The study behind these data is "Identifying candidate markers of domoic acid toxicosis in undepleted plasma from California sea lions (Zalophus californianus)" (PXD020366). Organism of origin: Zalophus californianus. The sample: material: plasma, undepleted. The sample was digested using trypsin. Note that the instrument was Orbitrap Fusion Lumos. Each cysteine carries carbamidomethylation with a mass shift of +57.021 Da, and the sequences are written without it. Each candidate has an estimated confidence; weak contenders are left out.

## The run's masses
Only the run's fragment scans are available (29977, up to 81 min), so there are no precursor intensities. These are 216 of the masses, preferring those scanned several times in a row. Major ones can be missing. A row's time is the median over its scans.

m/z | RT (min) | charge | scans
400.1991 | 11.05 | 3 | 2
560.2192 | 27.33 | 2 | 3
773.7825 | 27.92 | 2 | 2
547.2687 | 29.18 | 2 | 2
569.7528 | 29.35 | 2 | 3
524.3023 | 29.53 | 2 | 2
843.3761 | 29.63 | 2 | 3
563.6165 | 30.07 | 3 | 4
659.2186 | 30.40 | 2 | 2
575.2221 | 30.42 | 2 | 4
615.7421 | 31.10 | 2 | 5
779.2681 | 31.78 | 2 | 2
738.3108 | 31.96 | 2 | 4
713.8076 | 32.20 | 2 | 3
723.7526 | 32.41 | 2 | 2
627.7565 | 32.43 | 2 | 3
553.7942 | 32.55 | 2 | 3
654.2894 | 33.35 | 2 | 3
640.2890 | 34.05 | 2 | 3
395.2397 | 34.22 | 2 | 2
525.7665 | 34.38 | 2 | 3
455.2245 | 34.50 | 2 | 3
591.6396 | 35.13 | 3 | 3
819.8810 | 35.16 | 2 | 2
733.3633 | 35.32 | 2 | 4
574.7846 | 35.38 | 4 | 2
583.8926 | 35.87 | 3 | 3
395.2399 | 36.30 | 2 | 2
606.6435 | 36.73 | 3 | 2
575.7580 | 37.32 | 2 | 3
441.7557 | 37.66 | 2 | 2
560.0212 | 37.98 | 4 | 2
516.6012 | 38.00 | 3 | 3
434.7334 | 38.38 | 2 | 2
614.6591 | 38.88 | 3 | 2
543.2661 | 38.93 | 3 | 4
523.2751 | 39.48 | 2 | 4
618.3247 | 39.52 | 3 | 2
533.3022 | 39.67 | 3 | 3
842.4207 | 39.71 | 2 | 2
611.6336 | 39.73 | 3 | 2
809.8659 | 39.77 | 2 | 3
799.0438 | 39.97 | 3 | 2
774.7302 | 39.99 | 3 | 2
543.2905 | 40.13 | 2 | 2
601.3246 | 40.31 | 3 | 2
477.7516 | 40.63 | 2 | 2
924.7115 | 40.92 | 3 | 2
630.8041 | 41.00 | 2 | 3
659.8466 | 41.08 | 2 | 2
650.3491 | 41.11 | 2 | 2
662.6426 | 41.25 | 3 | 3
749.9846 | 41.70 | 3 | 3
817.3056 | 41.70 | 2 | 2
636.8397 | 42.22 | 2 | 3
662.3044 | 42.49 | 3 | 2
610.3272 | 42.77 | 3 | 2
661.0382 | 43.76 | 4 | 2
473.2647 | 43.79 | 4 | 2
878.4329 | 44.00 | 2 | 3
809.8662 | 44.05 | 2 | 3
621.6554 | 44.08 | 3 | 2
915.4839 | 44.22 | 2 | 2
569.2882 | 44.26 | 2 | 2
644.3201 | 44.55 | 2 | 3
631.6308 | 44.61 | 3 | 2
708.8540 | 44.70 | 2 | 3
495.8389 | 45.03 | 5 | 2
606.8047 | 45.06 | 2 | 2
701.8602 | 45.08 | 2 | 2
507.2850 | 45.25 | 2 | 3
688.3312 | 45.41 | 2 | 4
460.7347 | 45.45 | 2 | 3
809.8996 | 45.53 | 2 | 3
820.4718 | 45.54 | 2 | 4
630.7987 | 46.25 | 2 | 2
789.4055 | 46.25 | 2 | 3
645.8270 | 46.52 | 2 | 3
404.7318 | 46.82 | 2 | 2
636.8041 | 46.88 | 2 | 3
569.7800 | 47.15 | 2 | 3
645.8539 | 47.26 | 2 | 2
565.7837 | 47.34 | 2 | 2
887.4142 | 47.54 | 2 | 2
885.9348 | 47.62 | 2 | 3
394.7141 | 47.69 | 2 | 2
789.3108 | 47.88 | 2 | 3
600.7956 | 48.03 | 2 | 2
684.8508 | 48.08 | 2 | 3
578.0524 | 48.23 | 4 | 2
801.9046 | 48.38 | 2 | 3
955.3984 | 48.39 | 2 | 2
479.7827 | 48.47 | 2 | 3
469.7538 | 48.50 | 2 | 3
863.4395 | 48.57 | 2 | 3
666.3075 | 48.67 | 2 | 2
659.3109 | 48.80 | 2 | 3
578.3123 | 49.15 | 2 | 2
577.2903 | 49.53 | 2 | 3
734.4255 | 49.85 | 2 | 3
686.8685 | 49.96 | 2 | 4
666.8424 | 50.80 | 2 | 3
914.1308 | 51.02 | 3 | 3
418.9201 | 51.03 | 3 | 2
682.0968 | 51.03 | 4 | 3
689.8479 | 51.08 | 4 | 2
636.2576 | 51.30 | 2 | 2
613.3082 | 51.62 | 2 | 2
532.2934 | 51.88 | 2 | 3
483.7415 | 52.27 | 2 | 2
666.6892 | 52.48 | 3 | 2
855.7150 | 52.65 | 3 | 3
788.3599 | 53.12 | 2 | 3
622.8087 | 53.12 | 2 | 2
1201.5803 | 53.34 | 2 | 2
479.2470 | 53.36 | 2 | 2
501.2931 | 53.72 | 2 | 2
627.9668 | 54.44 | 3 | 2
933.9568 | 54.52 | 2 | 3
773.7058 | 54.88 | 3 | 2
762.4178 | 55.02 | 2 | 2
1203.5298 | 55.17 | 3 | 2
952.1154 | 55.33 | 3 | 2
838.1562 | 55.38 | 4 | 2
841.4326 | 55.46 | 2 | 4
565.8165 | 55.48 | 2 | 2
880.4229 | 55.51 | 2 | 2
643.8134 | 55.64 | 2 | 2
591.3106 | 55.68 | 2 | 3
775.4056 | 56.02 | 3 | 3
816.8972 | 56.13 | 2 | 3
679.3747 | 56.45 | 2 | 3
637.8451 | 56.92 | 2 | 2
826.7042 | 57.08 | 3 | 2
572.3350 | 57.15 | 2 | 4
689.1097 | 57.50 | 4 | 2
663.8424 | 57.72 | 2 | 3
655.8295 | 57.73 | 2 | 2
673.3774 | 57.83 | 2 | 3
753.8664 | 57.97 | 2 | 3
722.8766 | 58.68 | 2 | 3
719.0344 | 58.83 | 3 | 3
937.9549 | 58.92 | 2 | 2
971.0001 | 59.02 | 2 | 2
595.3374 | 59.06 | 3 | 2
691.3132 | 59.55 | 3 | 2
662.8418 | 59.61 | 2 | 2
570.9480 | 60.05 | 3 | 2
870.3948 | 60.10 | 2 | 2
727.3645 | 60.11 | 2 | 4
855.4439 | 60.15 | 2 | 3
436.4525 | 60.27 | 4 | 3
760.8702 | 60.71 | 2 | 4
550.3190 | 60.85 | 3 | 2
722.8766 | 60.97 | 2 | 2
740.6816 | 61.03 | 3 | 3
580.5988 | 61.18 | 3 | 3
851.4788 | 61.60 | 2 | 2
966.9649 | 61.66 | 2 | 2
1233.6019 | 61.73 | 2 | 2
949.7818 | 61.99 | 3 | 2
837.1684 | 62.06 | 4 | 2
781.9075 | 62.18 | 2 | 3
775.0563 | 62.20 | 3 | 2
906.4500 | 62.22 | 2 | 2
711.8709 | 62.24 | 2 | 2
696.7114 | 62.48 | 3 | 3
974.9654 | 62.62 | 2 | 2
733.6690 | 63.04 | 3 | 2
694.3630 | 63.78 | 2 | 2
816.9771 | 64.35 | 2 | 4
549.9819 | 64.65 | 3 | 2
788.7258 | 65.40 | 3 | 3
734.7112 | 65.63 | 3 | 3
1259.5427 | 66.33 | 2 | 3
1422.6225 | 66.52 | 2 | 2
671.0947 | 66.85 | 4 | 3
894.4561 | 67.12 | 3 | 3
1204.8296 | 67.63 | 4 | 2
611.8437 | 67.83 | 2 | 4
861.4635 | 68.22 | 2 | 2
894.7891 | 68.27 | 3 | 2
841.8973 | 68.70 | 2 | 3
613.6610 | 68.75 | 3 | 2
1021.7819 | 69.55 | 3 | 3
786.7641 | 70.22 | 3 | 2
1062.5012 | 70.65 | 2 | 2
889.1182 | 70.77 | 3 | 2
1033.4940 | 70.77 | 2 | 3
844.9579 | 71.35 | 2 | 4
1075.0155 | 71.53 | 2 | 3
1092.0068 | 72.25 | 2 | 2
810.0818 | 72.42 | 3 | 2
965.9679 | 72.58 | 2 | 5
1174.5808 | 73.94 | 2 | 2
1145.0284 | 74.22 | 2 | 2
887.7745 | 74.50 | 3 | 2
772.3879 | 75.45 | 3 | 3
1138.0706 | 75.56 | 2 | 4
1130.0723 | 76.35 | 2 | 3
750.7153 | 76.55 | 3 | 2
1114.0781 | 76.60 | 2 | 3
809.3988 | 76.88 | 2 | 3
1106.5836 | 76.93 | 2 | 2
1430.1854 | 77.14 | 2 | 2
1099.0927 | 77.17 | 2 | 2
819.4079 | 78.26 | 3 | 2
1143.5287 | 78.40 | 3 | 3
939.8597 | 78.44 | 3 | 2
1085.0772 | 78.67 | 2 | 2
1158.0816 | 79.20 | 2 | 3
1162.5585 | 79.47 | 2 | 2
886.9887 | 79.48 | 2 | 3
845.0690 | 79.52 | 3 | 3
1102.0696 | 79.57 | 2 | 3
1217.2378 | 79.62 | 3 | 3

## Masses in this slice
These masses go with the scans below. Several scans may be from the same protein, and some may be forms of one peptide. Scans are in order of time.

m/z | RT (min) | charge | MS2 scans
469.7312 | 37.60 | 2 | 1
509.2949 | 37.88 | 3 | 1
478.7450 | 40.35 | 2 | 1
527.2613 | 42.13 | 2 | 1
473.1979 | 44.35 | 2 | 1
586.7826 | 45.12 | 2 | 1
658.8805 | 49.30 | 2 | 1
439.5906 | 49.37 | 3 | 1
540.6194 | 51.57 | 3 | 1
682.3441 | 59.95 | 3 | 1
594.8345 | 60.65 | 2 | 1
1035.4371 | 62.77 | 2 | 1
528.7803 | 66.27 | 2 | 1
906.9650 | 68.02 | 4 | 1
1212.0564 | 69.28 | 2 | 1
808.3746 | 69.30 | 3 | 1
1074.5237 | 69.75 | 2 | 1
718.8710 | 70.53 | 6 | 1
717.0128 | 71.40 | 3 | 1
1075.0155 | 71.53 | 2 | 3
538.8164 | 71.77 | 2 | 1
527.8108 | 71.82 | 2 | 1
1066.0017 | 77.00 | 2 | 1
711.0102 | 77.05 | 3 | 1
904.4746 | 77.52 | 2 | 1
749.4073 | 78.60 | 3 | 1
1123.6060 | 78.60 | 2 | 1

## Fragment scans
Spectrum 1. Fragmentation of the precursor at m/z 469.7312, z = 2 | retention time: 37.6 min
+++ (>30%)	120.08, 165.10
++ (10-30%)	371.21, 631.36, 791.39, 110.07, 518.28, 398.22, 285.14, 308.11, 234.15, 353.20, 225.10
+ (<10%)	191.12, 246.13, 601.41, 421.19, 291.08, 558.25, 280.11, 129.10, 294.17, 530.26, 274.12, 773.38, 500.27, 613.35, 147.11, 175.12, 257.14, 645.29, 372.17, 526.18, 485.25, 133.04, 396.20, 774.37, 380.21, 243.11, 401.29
Marked peaks:
* 120.08 = imm(F)
* 371.21 = y3
* 631.36 = y5
* 791.39 = y6
* 110.07 = imm(H)
* 518.28 = y4
* 398.22 = internal-LFH
* 285.14 = internal-FH
* 308.11 = b2
* 234.15 = y2
* 353.20 = y3-H2O
* 225.10 = internal-HS
* 246.13 = internal-CL-CO
* 421.19 = b3
* 558.25 = internal-CLFH
* 280.11 = a2
* 129.10 = y1-H2O
* 274.12 = internal-CL
* 773.38 = y6-H2O
* 500.27 = y4-H2O
* 613.35 = y5-H2O
* 147.11 = y1
* 257.14 = internal-FH-CO
* 372.17 = internal-FHS
* 485.25 = internal-LFHS
* 133.04 = imm(C(cam))
* 396.20 = y6 2+
* 774.37 = y6-NH3
Top candidate: FCLFHSK (high, 99%)

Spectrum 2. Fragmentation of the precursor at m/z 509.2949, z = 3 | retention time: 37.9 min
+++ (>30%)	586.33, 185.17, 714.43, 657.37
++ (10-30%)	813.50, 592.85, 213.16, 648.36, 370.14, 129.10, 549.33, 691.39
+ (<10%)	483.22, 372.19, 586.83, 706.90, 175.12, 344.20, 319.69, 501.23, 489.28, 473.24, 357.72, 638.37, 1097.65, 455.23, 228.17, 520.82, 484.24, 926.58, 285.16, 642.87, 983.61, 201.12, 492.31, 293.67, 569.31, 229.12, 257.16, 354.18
Marked peaks:
* 592.85 = y11 2+
* 129.10 = y1-H2O
* 549.33 = y10 2+
* 706.90 = y13 2+
* 1097.65 = y10
* 520.82 = y9 2+
* 926.58 = y8
* 201.12 = a2
* 229.12 = b2
Top candidate: LDLSGNTIQAIPRK (low, 40%)

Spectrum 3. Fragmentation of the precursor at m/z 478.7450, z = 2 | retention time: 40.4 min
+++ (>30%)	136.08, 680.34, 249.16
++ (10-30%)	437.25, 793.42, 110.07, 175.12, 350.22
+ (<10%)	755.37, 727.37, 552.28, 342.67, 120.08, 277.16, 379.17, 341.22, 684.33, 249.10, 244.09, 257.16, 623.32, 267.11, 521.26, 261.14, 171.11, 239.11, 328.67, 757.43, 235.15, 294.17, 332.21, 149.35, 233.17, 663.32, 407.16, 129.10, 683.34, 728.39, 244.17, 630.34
Marked peaks:
* 136.08 = imm(Y)
* 680.34 = y6
* 249.16 = a2
* 437.25 = y3
* 793.42 = y7
* 175.12 = y1
* 552.28 = y4
* 277.16 = b2
* 244.09 = internal-GAD
* 257.16 = y2-NH3
* 623.32 = y5
* 171.11 = internal-LG
* 407.16 = internal-GADY
Top candidate: YLGADYVR (high, 99%)

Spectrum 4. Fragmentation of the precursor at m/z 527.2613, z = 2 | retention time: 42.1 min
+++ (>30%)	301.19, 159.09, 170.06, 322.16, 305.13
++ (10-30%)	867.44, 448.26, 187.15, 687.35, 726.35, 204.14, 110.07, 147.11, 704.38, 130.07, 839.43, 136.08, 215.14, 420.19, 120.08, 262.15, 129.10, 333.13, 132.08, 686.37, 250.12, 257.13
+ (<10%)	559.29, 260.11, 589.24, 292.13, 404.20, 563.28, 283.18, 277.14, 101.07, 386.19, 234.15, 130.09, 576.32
Marked peaks: no assignments
Top candidate: none found

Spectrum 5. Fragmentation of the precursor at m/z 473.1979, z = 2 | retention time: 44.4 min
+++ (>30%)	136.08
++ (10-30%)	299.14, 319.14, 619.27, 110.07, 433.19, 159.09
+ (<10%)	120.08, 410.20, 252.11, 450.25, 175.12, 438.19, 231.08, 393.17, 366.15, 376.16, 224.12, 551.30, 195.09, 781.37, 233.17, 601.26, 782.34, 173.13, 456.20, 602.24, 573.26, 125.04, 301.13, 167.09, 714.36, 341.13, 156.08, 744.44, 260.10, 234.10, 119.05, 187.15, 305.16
Marked peaks: no assignments
Top candidate: unidentified

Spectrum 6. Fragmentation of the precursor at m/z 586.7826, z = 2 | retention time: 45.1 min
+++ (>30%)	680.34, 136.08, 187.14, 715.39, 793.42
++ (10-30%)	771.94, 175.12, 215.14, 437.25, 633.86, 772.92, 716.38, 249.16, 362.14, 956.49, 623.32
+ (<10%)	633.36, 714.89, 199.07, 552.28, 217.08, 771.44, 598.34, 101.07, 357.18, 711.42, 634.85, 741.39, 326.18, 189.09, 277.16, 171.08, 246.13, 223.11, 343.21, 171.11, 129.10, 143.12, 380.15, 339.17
Relative to scan 3, this peptide measures about 216.08 Da heavier. Recurring here: that scan's y1, y3, y4, y5, y6 and y7.
Marked peaks:
* 680.34 = y6
* 136.08 = imm(Y)
* 793.42 = y7
* 175.12 = y1
* 437.25 = y3
* 249.16 = internal-YL-CO
* 362.14 = b3-H2O
* 956.49 = y8
* 623.32 = y5
* 199.07 = b2-H2O
* 552.28 = y4
* 217.08 = b2
* 357.18 = internal-LGAD
* 189.09 = a2
* 277.16 = internal-YL
* 171.11 = internal-LG
* 143.12 = internal-LG-CO
* 380.15 = b3
Top candidate: ESYLGADYVR (high, 99%)

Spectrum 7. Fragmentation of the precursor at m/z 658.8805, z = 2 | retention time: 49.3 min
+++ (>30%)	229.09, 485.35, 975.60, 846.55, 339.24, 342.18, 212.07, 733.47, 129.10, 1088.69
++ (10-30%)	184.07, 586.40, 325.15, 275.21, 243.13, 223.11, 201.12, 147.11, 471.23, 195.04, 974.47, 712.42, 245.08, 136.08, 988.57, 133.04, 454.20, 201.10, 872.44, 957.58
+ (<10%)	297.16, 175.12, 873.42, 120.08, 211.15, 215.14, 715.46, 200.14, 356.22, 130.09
Marked peaks:
* 229.09 = b2
* 485.35 = y4
* 975.60 = y8
* 846.55 = y7
* 339.24 = internal-PLK
* 342.18 = b3
* 212.07 = b2-NH3
* 733.47 = y6
* 129.10 = y1-H2O
* 1088.69 = y9
* 586.40 = y5
* 325.15 = b3-NH3
* 275.21 = y2
* 243.13 = internal-LE
* 147.11 = y1
* 471.23 = b4
* 454.20 = b4-NH3
* 201.10 = a2
* 957.58 = y8-H2O
* 120.08 = imm(F)
* 211.15 = internal-PL
* 215.14 = internal-LE-CO
* 715.46 = y6-H2O
* 356.22 = internal-LEL
* 130.09 = y1-NH3
Top candidate: NNLELFTPLKK (high, 99%)

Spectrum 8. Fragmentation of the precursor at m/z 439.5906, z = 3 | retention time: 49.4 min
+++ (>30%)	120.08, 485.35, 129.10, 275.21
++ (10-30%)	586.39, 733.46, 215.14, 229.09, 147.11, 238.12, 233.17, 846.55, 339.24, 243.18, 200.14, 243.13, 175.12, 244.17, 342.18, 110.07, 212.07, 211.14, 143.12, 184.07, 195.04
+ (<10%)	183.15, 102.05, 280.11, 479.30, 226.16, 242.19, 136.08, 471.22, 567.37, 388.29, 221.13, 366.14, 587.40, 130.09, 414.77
The same neutral mass as scan 7, in a different charge state and at about the same time. Shared peaks include scan 7's b3, b4, y1, y2, y4, y5, y6 and y7.
Marked peaks:
* 120.08 = imm(F)
* 485.35 = y4
* 129.10 = y1-H2O
* 275.21 = y2
* 586.39 = y5
* 733.46 = y6
* 215.14 = internal-LE-CO
* 229.09 = b2
* 147.11 = y1
* 846.55 = y7
* 339.24 = internal-PLK
* 243.18 = y4 2+
* 243.13 = internal-LE
* 342.18 = b3
* 212.07 = b2-NH3
* 211.14 = internal-PL
* 183.15 = internal-PL-CO
* 102.05 = imm(E)
* 479.30 = y8-H2O 2+
* 242.19 = internal-LK
* 471.22 = b4
* 388.29 = y3
* 130.09 = y1-NH3
* 414.77 = y7-H2O 2+
Top candidate: NNLELFTPLKK (high, 99%)

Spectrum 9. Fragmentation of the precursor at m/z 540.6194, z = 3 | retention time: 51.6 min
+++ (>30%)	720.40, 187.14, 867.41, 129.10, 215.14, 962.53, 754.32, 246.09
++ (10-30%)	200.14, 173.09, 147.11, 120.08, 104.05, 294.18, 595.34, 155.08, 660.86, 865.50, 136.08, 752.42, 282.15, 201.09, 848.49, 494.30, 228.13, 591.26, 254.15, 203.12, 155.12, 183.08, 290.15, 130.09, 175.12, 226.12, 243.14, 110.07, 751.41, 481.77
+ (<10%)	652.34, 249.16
Marked peaks:
* 720.40 = y6
* 129.10 = y1-H2O
* 962.53 = y8
* 246.09 = internal-MN
* 200.14 = internal-NI-CO
* 173.09 = a2
* 147.11 = y1
* 120.08 = imm(F)
* 104.05 = imm(M)
* 294.18 = y2
* 595.34 = y10 2+
* 660.86 = y11 2+
* 282.15 = b3-H2O
* 201.09 = b2
* 848.49 = y7
* 494.30 = y4
* 228.13 = internal-NI
* 183.08 = b2-H2O
* 130.09 = y1-NH3
* 243.14 = internal-NK
* 481.77 = y8 2+
* 652.34 = y11-NH3 2+
Top candidate: EAVMNINKPESLFK (high, 99%)

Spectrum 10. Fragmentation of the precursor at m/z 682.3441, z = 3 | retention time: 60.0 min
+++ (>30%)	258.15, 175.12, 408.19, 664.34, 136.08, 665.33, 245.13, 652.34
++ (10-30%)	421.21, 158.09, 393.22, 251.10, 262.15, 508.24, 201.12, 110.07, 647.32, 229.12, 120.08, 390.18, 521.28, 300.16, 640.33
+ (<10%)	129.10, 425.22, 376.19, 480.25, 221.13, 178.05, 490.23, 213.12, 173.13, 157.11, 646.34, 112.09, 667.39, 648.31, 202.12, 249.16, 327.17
Marked peaks: no assignments
Top candidate: unassigned

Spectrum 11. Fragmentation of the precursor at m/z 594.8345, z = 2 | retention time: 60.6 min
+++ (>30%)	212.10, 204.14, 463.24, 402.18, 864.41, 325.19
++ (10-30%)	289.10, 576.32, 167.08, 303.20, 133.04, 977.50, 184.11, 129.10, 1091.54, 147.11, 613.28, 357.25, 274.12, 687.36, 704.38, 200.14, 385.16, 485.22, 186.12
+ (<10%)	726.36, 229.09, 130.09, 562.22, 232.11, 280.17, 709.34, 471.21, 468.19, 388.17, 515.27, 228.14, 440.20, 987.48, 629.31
Relative to scan 7, the neutral mass is about 128.09 Da lighter. Recurring here: scan 7's b2 and y1. Moved by the same mass: scan 7's y4 to 357.25 (y3 here).
Marked peaks:
* 129.10 = y1-H2O
* 147.11 = y1
* 357.25 = y3
* 229.09 = b2
* 130.09 = y1-NH3
Top candidate: NNLELFTPLK (fairly high, 90%)

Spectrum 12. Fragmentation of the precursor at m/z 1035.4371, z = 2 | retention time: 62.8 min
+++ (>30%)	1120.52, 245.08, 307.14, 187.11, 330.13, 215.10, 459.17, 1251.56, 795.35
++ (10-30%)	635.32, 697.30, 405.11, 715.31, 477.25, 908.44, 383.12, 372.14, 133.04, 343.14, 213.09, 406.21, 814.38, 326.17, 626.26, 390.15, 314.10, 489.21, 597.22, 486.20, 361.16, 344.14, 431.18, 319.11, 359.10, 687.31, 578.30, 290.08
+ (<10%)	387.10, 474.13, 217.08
Marked peaks:
* 1120.52 = y10
* 245.08 = internal-DE
* 307.14 = y2
* 187.11 = a2
* 330.13 = b3
* 215.10 = b2
* 459.17 = b4
* 1251.56 = y11
* 795.35 = y7
* 635.32 = y6
* 405.11 = internal-DEC
* 477.25 = y4
* 908.44 = y8
* 133.04 = imm(C(cam))
* 343.14 = internal-CSI-H2O
* 213.09 = internal-PD
* 406.21 = y3
* 326.17 = internal-PDI
* 390.15 = internal-CGTA
* 486.20 = internal-PDIC
* 361.16 = internal-CSI
* 431.18 = a4
* 319.11 = internal-CGT
* 578.30 = y5
* 290.08 = internal-EC
* 387.10 = internal-DEC-H2O
* 217.08 = internal-DE-CO
Top candidate: DVDECSIMPDICGTAVCK (high, 99%)

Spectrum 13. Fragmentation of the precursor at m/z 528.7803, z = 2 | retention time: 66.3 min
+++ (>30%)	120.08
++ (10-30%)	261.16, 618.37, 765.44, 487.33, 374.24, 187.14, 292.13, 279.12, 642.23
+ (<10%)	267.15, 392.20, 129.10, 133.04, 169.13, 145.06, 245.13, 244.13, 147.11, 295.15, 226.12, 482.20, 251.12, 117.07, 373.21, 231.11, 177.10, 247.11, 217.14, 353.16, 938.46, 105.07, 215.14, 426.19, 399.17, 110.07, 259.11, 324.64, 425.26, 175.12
Marked peaks:
* 120.08 = imm(F)
* 261.16 = y2
* 618.37 = y5
* 765.44 = y6
* 487.33 = y4
* 374.24 = y3
* 292.13 = b3
* 279.12 = internal-FM
* 267.15 = internal-FF-CO
* 392.20 = internal-FML
* 129.10 = y1-H2O
* 145.06 = b2
* 245.13 = internal-ML
* 244.13 = y2-NH3
* 147.11 = y1
* 295.15 = internal-FF
* 251.12 = internal-FM-CO
* 117.07 = a2
* 217.14 = internal-ML-CO
* 426.19 = internal-FFM
Top candidate: SGFFMLLNK (high, 99%)

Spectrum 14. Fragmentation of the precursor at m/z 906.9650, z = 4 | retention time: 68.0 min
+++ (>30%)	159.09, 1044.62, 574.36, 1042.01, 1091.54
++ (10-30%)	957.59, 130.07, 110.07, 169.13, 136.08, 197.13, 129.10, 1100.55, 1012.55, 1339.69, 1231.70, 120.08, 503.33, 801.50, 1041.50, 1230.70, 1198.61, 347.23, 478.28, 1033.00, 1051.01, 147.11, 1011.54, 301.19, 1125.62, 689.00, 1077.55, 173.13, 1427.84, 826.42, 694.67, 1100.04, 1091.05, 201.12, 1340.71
Marked peaks:
* 159.09 = imm(W)
* 1044.62 = y11
* 574.36 = y6
* 1042.01 = b20-H2O 2+ M+1
* 957.59 = y10
* 110.07 = imm(H)
* 169.13 = internal-VP-CO
* 197.13 = internal-VP
* 129.10 = y1-H2O
* 1100.55 = b21 2+ M+1
* 1231.70 = y12 M+1
* 503.33 = y5
* 801.50 = y8
* 1041.50 = b20-H2O 2+
* 1230.70 = y12
* 347.23 = y3
* 478.28 = b5
* 147.11 = y1
* 173.13 = internal-LS-CO
* 1100.04 = b21 2+
* 1091.05 = b21-H2O 2+
* 201.12 = internal-LS
Top candidate: LGVHALSCHGWVLGEHGDSSVPVWSGVNIAGVSLK (fairly high, 90%)

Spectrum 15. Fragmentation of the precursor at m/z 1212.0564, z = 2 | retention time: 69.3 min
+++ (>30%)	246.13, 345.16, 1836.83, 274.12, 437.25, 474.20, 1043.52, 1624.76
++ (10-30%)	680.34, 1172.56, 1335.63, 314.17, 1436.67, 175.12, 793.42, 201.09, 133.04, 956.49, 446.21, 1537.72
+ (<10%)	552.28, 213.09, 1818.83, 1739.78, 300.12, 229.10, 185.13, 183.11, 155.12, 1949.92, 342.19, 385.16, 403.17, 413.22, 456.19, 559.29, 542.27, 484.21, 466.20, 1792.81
Against scan 6, this peptide measures about 1250.55 Da heavier. Recurring here: scan 6's y1, y3, y4, y6, y7 and y8.
Marked peaks:
* 246.13 = a2
* 345.16 = b3
* 1836.83 = y16
* 274.12 = b2
* 437.25 = y3
* 474.20 = b4
* 1043.52 = y9
* 1624.76 = y14
* 680.34 = y6
* 1172.56 = y10
* 1335.63 = y11
* 314.17 = internal-LAE
* 1436.67 = y12
* 175.12 = y1
* 793.42 = y7
* 201.09 = internal-AE
* 133.04 = a1
* 956.49 = y8
* 446.21 = a4
* 1537.72 = y13
* 552.28 = y4
* 213.09 = internal-PD
* 1818.83 = y16-H2O
* 1739.78 = y15
* 300.12 = internal-PDS
* 185.13 = internal-LA
* 1949.92 = y17
* 456.19 = b4-H2O
Top candidate: CLAELPDSTTYESYLGADYVR (high, 99%)

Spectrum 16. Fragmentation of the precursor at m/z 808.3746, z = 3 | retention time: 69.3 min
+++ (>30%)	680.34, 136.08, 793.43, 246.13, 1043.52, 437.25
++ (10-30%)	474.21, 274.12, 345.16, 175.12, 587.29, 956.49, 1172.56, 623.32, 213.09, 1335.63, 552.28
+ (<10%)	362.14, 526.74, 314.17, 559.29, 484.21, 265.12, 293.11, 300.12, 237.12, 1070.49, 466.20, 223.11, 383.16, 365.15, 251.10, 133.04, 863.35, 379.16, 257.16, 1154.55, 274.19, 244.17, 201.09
The same neutral mass as scan 15, at another charge and at about the same time. Recurring here: scan 15's y3, y4, y6, y7, y8, y9, y10 and y11.
Marked peaks:
* 680.34 = y6
* 136.08 = imm(Y)
* 793.43 = y7
* 246.13 = a2
* 1043.52 = y9
* 437.25 = y3
* 474.21 = b4
* 274.12 = b2
* 345.16 = b3
* 175.12 = y1
* 587.29 = b5
* 956.49 = y8
* 1172.56 = y10
* 623.32 = y5
* 213.09 = internal-PD
* 1335.63 = y11
* 552.28 = y4
* 314.17 = internal-LAE
* 559.29 = a5
* 265.12 = internal-TY
* 293.11 = internal-YE
* 300.12 = internal-PDS
* 237.12 = internal-TY-CO
* 1070.49 = b10-H2O
* 223.11 = internal-SY-CO
* 251.10 = internal-SY
* 133.04 = a1
* 257.16 = y2-NH3
* 1154.55 = y10-H2O
* 274.19 = y2
* 201.09 = internal-AE
Top candidate: CLAELPDSTTYESYLGADYVR (high, 99%)

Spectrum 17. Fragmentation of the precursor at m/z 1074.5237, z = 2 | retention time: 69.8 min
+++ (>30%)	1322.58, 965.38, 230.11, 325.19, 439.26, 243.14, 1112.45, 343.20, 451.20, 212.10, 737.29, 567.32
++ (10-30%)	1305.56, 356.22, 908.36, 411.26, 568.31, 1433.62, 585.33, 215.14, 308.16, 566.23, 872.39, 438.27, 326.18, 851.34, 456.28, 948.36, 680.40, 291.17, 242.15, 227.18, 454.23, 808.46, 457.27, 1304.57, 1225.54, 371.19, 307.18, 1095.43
Marked peaks:
* 1322.58 = y13
* 965.38 = y10
* 230.11 = b2
* 325.19 = b3-H2O
* 439.26 = b4-NH3
* 243.14 = internal-LE
* 1112.45 = y11
* 343.20 = b3
* 451.20 = y4
* 212.10 = b2-H2O
* 737.29 = y7
* 567.32 = b5-H2O
* 1305.56 = y13-NH3
* 356.22 = internal-LLE
* 908.36 = y9
* 1433.62 = y14-NH3
* 585.33 = b5
* 215.14 = internal-TL
* 566.23 = y5
* 438.27 = b4-H2O
* 326.18 = b3-NH3
* 851.34 = y8
* 456.28 = b4
* 948.36 = y10-NH3
* 680.40 = b6-H2O
* 291.17 = y3
* 242.15 = internal-LQ
* 227.18 = internal-LL
* 808.46 = b7-H2O
* 457.27 = internal-TLLE
* 1304.57 = y13-H2O
* 1225.54 = y12
* 371.19 = internal-ELQ
* 1095.43 = y11-NH3
Top candidate: QTLLELQPLFGGNGNDCSGK (high, 99%)

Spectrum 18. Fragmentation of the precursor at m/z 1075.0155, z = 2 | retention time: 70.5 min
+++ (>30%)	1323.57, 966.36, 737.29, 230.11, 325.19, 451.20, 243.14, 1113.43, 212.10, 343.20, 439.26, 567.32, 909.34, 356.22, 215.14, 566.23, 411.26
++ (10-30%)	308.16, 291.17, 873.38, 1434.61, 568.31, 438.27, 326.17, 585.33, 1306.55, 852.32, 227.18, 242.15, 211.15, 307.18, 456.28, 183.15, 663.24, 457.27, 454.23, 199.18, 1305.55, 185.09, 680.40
Against scan 17, this peptide measures about 0.98 Da heavier. Recurring here: scan 17's b2, b3, b4, b5, y3, y4, y5 and y7. Moved by the same mass: scan 17's y8 to 852.32, y9 to 909.34, y10 to 966.36, y11 to 1113.43, y13 to 1323.57.
Marked peaks:
* 1323.57 = y13
* 966.36 = y10
* 737.29 = y7
* 230.11 = b2
* 325.19 = b3-H2O
* 451.20 = y4
* 243.14 = internal-LE
* 1113.43 = y11
* 212.10 = b2-H2O
* 343.20 = b3
* 439.26 = b4-NH3
* 567.32 = b5-H2O
* 909.34 = y9
* 356.22 = internal-LLE
* 215.14 = internal-TL
* 566.23 = y5
* 291.17 = y3
* 1434.61 = y14-NH3
* 438.27 = b4-H2O
* 326.17 = b3-NH3
* 585.33 = b5
* 1306.55 = y13-NH3
* 852.32 = y8
* 227.18 = internal-LL
* 242.15 = internal-LQ
* 211.15 = internal-PL
* 456.28 = b4
* 183.15 = internal-PL-CO
* 663.24 = y6-NH3
* 457.27 = internal-TLLE
* 199.18 = internal-LL-CO
* 1305.55 = y13-H2O
* 680.40 = b6-H2O
Top candidate: QTLLELQPLFGGN[Deamidated]GNDCSGK (high, 99%)

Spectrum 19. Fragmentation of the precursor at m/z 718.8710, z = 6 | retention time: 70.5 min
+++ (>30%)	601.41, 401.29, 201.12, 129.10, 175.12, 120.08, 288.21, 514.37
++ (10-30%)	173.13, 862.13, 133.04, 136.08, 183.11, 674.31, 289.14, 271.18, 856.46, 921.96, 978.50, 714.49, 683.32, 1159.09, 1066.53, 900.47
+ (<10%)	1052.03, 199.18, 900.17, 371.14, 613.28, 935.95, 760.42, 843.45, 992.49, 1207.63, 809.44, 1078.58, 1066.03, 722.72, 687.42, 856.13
Marked peaks: no assignments
Top candidate: no peptide assigned

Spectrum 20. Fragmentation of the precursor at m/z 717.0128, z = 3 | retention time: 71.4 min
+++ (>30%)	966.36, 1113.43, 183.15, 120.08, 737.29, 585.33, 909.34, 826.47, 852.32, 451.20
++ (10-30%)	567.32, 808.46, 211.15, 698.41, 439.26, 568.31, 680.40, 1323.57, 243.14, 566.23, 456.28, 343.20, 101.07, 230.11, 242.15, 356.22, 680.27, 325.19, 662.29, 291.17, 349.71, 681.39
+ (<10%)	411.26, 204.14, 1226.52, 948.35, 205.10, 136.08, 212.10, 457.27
The same neutral mass as scan 18, at another charge. Recurring here: that scan's y4, y5, y7, y8, y9, y10, y11 and y13.
Marked peaks:
* 966.36 = y10
* 1113.43 = y11
* 183.15 = internal-PL-CO
* 120.08 = imm(F)
* 737.29 = y7
* 585.33 = b5
* 909.34 = y9
* 826.47 = b7
* 852.32 = y8
* 451.20 = y4
* 567.32 = b5-H2O
* 808.46 = b7-H2O
* 211.15 = internal-PL
* 698.41 = b6
* 439.26 = b4-NH3
* 680.40 = b6-H2O
* 1323.57 = y13
* 243.14 = internal-LE
* 566.23 = y5
* 456.28 = b4
* 343.20 = b3
* 101.07 = a1
* 230.11 = b2
* 242.15 = internal-LQ
* 356.22 = internal-LLE
* 680.27 = y6
* 325.19 = b3-H2O
* 662.29 = y13 2+
* 291.17 = y3
* 204.14 = y2
* 1226.52 = y12
* 948.35 = y10-H2O
* 205.10 = internal-FG
* 212.10 = b2-H2O
Top candidate: QTLLELQPLFGGN[Deamidated]GNDCSGK (high, 99%)

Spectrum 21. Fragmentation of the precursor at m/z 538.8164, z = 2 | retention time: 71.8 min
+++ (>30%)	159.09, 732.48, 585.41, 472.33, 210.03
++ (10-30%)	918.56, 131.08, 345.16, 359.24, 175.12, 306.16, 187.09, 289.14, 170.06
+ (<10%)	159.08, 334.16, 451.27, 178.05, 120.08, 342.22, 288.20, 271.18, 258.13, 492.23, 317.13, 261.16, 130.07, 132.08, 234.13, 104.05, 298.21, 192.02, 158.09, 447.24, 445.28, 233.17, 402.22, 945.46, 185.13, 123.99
Marked peaks:
* 159.09 = imm(W)
* 732.48 = y6
* 585.41 = y5
* 472.33 = y4
* 918.56 = y7
* 131.08 = a2
* 345.16 = b3
* 359.24 = y3
* 175.12 = y1
* 306.16 = internal-WF-CO
* 159.08 = b2
* 334.16 = internal-WF
* 451.27 = y7-NH3 2+
* 120.08 = imm(F)
* 342.22 = y3-NH3
* 288.20 = y2
* 271.18 = y2-NH3
* 258.13 = internal-AW
* 492.23 = b4
* 261.16 = internal-FL
* 298.21 = internal-LIA
* 158.09 = y1-NH3
* 447.24 = internal-WFL
* 445.28 = internal-FLIA
* 233.17 = internal-FL-CO
* 185.13 = internal-IA
Top candidate: SAWFLIALR (high, 99%)

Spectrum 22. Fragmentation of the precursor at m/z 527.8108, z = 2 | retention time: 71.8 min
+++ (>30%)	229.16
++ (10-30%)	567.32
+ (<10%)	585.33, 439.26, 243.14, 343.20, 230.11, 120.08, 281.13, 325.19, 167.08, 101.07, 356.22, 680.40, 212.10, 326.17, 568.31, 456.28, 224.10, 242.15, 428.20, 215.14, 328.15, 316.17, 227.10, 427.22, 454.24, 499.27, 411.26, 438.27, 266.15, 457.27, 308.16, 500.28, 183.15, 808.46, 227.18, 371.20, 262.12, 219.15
Compared with scan 17, the neutral mass is about 1093.43 Da lighter. Shared peaks include scan 17's b2, b3, b4 and b5. Moved by the same mass: that scan's y13 to 229.16 (y2 here).
Marked peaks:
* 229.16 = y2
* 567.32 = b5-H2O
* 585.33 = b5
* 439.26 = b4-NH3
* 243.14 = internal-LE
* 343.20 = b3
* 230.11 = b2
* 325.19 = b3-H2O
* 101.07 = a1
* 356.22 = internal-LLE
* 680.40 = b6-H2O
* 212.10 = b2-H2O
* 326.17 = b3-NH3
* 456.28 = b4
* 242.15 = internal-LQ
* 215.14 = internal-TL
* 438.27 = b4-H2O
* 457.27 = internal-TLLE
* 808.46 = b7-H2O
* 227.18 = internal-LL
* 371.20 = internal-ELQ
Top candidate: QTLLELQPL (high, 99%)

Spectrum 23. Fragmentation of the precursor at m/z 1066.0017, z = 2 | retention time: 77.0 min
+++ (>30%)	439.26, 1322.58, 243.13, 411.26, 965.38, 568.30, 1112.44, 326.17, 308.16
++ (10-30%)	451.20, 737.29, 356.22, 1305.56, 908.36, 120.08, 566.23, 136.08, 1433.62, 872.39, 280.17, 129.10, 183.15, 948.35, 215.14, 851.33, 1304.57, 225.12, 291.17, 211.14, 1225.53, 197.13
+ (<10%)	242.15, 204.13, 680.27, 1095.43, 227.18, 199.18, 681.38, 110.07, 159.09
Against scan 17, this peptide measures about 17.04 Da lighter. The peaks in common include that scan's y5, y7, y8, y9, y10, y11, y12 and y13.
Marked peaks:
* 439.26 = b4
* 1322.58 = y13
* 243.13 = internal-LE
* 411.26 = a4
* 965.38 = y10
* 568.30 = b5
* 1112.44 = y11
* 326.17 = b3
* 308.16 = b3-H2O
* 451.20 = y4
* 737.29 = y7
* 356.22 = internal-LLE
* 1305.56 = y13-NH3
* 908.36 = y9
* 120.08 = imm(F)
* 566.23 = y5
* 1433.62 = y14-NH3
* 129.10 = y1-H2O
* 183.15 = internal-PL-CO
* 948.35 = y10-NH3
* 215.14 = internal-TL
* 851.33 = y8
* 1304.57 = y13-H2O
* 225.12 = internal-LE-H2O
* 291.17 = y3
* 211.14 = internal-PL
* 1225.53 = y12
* 197.13 = internal-TL-H2O
* 242.15 = internal-LQ
* 204.13 = y2
* 680.27 = y6
* 1095.43 = y11-NH3
* 227.18 = internal-LL
* 199.18 = internal-LL-CO
* 681.38 = b6
Top candidate: [Gln->pyro-Glu]-QTLLELQPLFGGNGNDCSGK (fairly high, 90%)

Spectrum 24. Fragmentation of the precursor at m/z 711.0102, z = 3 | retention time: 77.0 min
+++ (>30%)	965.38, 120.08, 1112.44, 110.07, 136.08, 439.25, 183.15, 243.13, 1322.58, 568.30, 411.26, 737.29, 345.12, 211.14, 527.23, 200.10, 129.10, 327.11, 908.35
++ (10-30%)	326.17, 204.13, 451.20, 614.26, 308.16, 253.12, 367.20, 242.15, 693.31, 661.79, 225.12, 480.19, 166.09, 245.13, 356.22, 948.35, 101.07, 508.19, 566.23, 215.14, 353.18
The same neutral mass as scan 23, at another charge and at about the same time. Recurring here: scan 23's y2, y4, y5, y7, y9, y10, y11 and y13.
Marked peaks:
* 965.38 = y10
* 120.08 = imm(F)
* 1112.44 = y11
* 439.25 = b4
* 183.15 = internal-PL-CO
* 243.13 = internal-LE
* 1322.58 = y13
* 568.30 = b5
* 411.26 = a4
* 737.29 = y7
* 211.14 = internal-PL
* 129.10 = y1-H2O
* 908.35 = y9
* 326.17 = b3
* 204.13 = y2
* 451.20 = y4
* 308.16 = b3-H2O
* 242.15 = internal-LQ
* 661.79 = y13 2+
* 225.12 = internal-LE-H2O
* 356.22 = internal-LLE
* 948.35 = y10-NH3
* 101.07 = imm(Q)
* 566.23 = y5
* 215.14 = internal-TL
Top candidate: [Gln->pyro-Glu]-QTLLELQPLFGGNGNDCSGK (high, 99%)

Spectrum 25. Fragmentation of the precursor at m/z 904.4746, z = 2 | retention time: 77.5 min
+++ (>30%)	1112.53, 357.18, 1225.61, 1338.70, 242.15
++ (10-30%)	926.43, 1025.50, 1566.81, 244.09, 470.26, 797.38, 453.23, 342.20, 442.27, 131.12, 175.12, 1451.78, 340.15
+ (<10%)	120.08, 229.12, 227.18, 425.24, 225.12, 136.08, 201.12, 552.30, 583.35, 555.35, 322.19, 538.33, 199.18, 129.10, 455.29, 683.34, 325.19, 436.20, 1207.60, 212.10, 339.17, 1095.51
Marked peaks:
* 1112.53 = y9
* 357.18 = b3
* 1225.61 = y10
* 1338.70 = y11
* 242.15 = b2
* 926.43 = y7
* 1025.50 = y8
* 1566.81 = y13
* 244.09 = internal-QD
* 470.26 = b4
* 797.38 = y6
* 453.23 = y3
* 342.20 = internal-DIL
* 442.27 = a4
* 175.12 = y1
* 1451.78 = y12
* 340.15 = b3-NH3
* 120.08 = imm(F)
* 229.12 = internal-DI
* 227.18 = internal-IL
* 225.12 = b2-NH3
* 201.12 = internal-LS
* 552.30 = y4
* 583.35 = b5
* 555.35 = a5
* 322.19 = y2
* 199.18 = internal-IL-CO
* 455.29 = internal-DILL
* 683.34 = y5
* 436.20 = y3-NH3
* 1207.60 = y10-H2O
* 339.17 = b3-H2O
* 1095.51 = y9-NH3
Top candidate: LQDILLSVENMVMFR (high, 99%)

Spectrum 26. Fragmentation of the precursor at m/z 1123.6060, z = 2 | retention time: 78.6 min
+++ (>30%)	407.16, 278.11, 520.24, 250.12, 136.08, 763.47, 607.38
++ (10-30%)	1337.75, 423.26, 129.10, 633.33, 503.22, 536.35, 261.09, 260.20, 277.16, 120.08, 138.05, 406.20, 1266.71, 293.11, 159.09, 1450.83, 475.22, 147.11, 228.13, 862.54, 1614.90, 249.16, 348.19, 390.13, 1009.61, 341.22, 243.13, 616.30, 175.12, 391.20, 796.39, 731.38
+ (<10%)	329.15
Marked peaks:
* 407.16 = b3
* 278.11 = b2
* 520.24 = b4
* 250.12 = a2
* 136.08 = imm(Y)
* 763.47 = y7
* 607.38 = y5
* 1337.75 = y12
* 423.26 = y3
* 129.10 = y1-H2O
* 633.33 = b5
* 503.22 = b4-NH3
* 536.35 = y4
* 261.09 = b2-NH3
* 260.20 = y2
* 277.16 = internal-LY
* 120.08 = imm(F)
* 406.20 = internal-YEL
* 1266.71 = y11
* 293.11 = internal-YE
* 1450.83 = y13
* 147.11 = y1
* 228.13 = internal-GVA
* 862.54 = y8
* 249.16 = internal-LY-CO
* 348.19 = internal-YLA
* 390.13 = b3-NH3
* 1009.61 = y9
* 341.22 = internal-GVAL
* 243.13 = internal-EL
* 616.30 = b5-NH3
* 796.39 = b6
* 329.15 = internal-AEQ
Top candidate: NYELLYLAEQFVGVALYLK (high, 99%)

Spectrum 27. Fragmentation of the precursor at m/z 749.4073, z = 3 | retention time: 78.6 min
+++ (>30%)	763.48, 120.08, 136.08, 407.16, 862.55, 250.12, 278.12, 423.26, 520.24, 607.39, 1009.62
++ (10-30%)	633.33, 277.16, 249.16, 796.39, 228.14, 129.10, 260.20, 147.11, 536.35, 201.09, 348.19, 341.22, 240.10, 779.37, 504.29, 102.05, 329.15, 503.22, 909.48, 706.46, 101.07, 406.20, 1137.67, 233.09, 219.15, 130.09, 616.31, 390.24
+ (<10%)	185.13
Same neutral mass as scan 26, in a different charge state and at about the same time. Recurring here: that scan's y1, y2, y3, y4, y5, y7, y8 and y9.
Marked peaks:
* 763.48 = y7
* 120.08 = imm(F)
* 136.08 = imm(Y)
* 407.16 = b3
* 862.55 = y8
* 250.12 = a2
* 278.12 = b2
* 423.26 = y3
* 520.24 = b4
* 607.39 = y5
* 1009.62 = y9
* 633.33 = b5
* 277.16 = internal-LY
* 249.16 = internal-LY-CO
* 796.39 = b6
* 228.14 = internal-GVA
* 129.10 = y1-H2O
* 260.20 = y2
* 147.11 = y1
* 536.35 = y4
* 201.09 = internal-AE
* 348.19 = internal-YLA
* 341.22 = internal-GVAL
* 779.37 = b6-NH3
* 102.05 = imm(E)
* 329.15 = internal-AEQ
* 503.22 = b4-NH3
* 909.48 = b7
* 706.46 = y6
* 101.07 = imm(Q)
* 406.20 = internal-YEL
* 1137.67 = y10
* 130.09 = y1-NH3
* 616.31 = b5-NH3
* 390.24 = internal-LLY
* 185.13 = internal-LA
Top candidate: NYELLYLAEQFVGVALYLK (high, 99%)

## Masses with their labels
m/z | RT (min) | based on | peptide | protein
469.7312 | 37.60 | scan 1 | FCLFHSK | Serotransferrin (A0A6J2CBT6)
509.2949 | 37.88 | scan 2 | LDLSGNTIQAIPRK (only a guess) | -
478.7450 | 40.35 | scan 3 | YLGADYVR | Serotransferrin (A0A6J2CBT6)
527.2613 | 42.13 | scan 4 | unknown | -
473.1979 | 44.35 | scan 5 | unknown | -
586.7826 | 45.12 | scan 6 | ESYLGADYVR | Serotransferrin (A0A6J2CBT6)
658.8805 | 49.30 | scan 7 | NNLELFTPLKK | PROS1
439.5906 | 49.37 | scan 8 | NNLELFTPLKK | PROS1
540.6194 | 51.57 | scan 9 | EAVMNINKPESLFK | PROS1
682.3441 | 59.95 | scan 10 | unknown | -
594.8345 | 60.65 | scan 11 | NNLELFTPLK | PROS1
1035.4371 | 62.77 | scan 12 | DVDECSIMPDICGTAVCK | PROS1
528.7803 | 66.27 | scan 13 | SGFFMLLNK | PROS1
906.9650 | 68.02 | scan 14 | LGVHALSCHGWVLGEHGDSSVPVWSGVNIAGVSLK | L-lactate dehydrogenase (A0A6J2C149)
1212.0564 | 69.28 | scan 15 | CLAELPDSTTYESYLGADYVR | Serotransferrin (A0A6J2CBT6)
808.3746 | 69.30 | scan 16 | CLAELPDSTTYESYLGADYVR | Serotransferrin (A0A6J2CBT6)
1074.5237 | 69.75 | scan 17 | QTLLELQPLFGGNGNDCSGK | Serotransferrin (A0A6J2CBT6)
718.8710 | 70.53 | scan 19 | unknown | -
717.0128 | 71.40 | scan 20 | QTLLELQPLFGGN[Deamidated]GNDCSGK | Serotransferrin (A0A6J2CBT6)
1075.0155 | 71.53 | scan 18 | QTLLELQPLFGGN[Deamidated]GNDCSGK | Serotransferrin (A0A6J2CBT6)
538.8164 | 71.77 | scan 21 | SAWFLIALR | PROS1
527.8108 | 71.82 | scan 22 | QTLLELQPL | Serotransferrin (A0A6J2CBT6)
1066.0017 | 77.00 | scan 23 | [Gln->pyro-Glu]-QTLLELQPLFGGNGNDCSGK | Serotransferrin (A0A6J2CBT6)
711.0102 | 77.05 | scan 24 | [Gln->pyro-Glu]-QTLLELQPLFGGNGNDCSGK | Serotransferrin (A0A6J2CBT6)
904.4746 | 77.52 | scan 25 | LQDILLSVENMVMFR | PROS1
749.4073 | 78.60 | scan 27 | NYELLYLAEQFVGVALYLK | PROS1
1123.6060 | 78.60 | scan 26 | NYELLYLAEQFVGVALYLK | PROS1

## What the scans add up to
- Scans 1, 3, 6, 15, 16, 17, 18, 20, 22, 23 and 24: 6 peptides of Serotransferrin (LOC113916747, A0A6J2CBT6). These scans cover residues 629-655 and 667-687 of its 1006 residues.
- Scans 7, 8, 9, 11, 12, 13, 21, 25, 26 and 27: 8 peptides of Vitamin K-dependent protein S (PROS1, A0A6J2CBQ4). These scans cover residues 188-196, 201-218, 296-314, 347-355, 402-415, 546-560 and 581-591 of its 675 residues.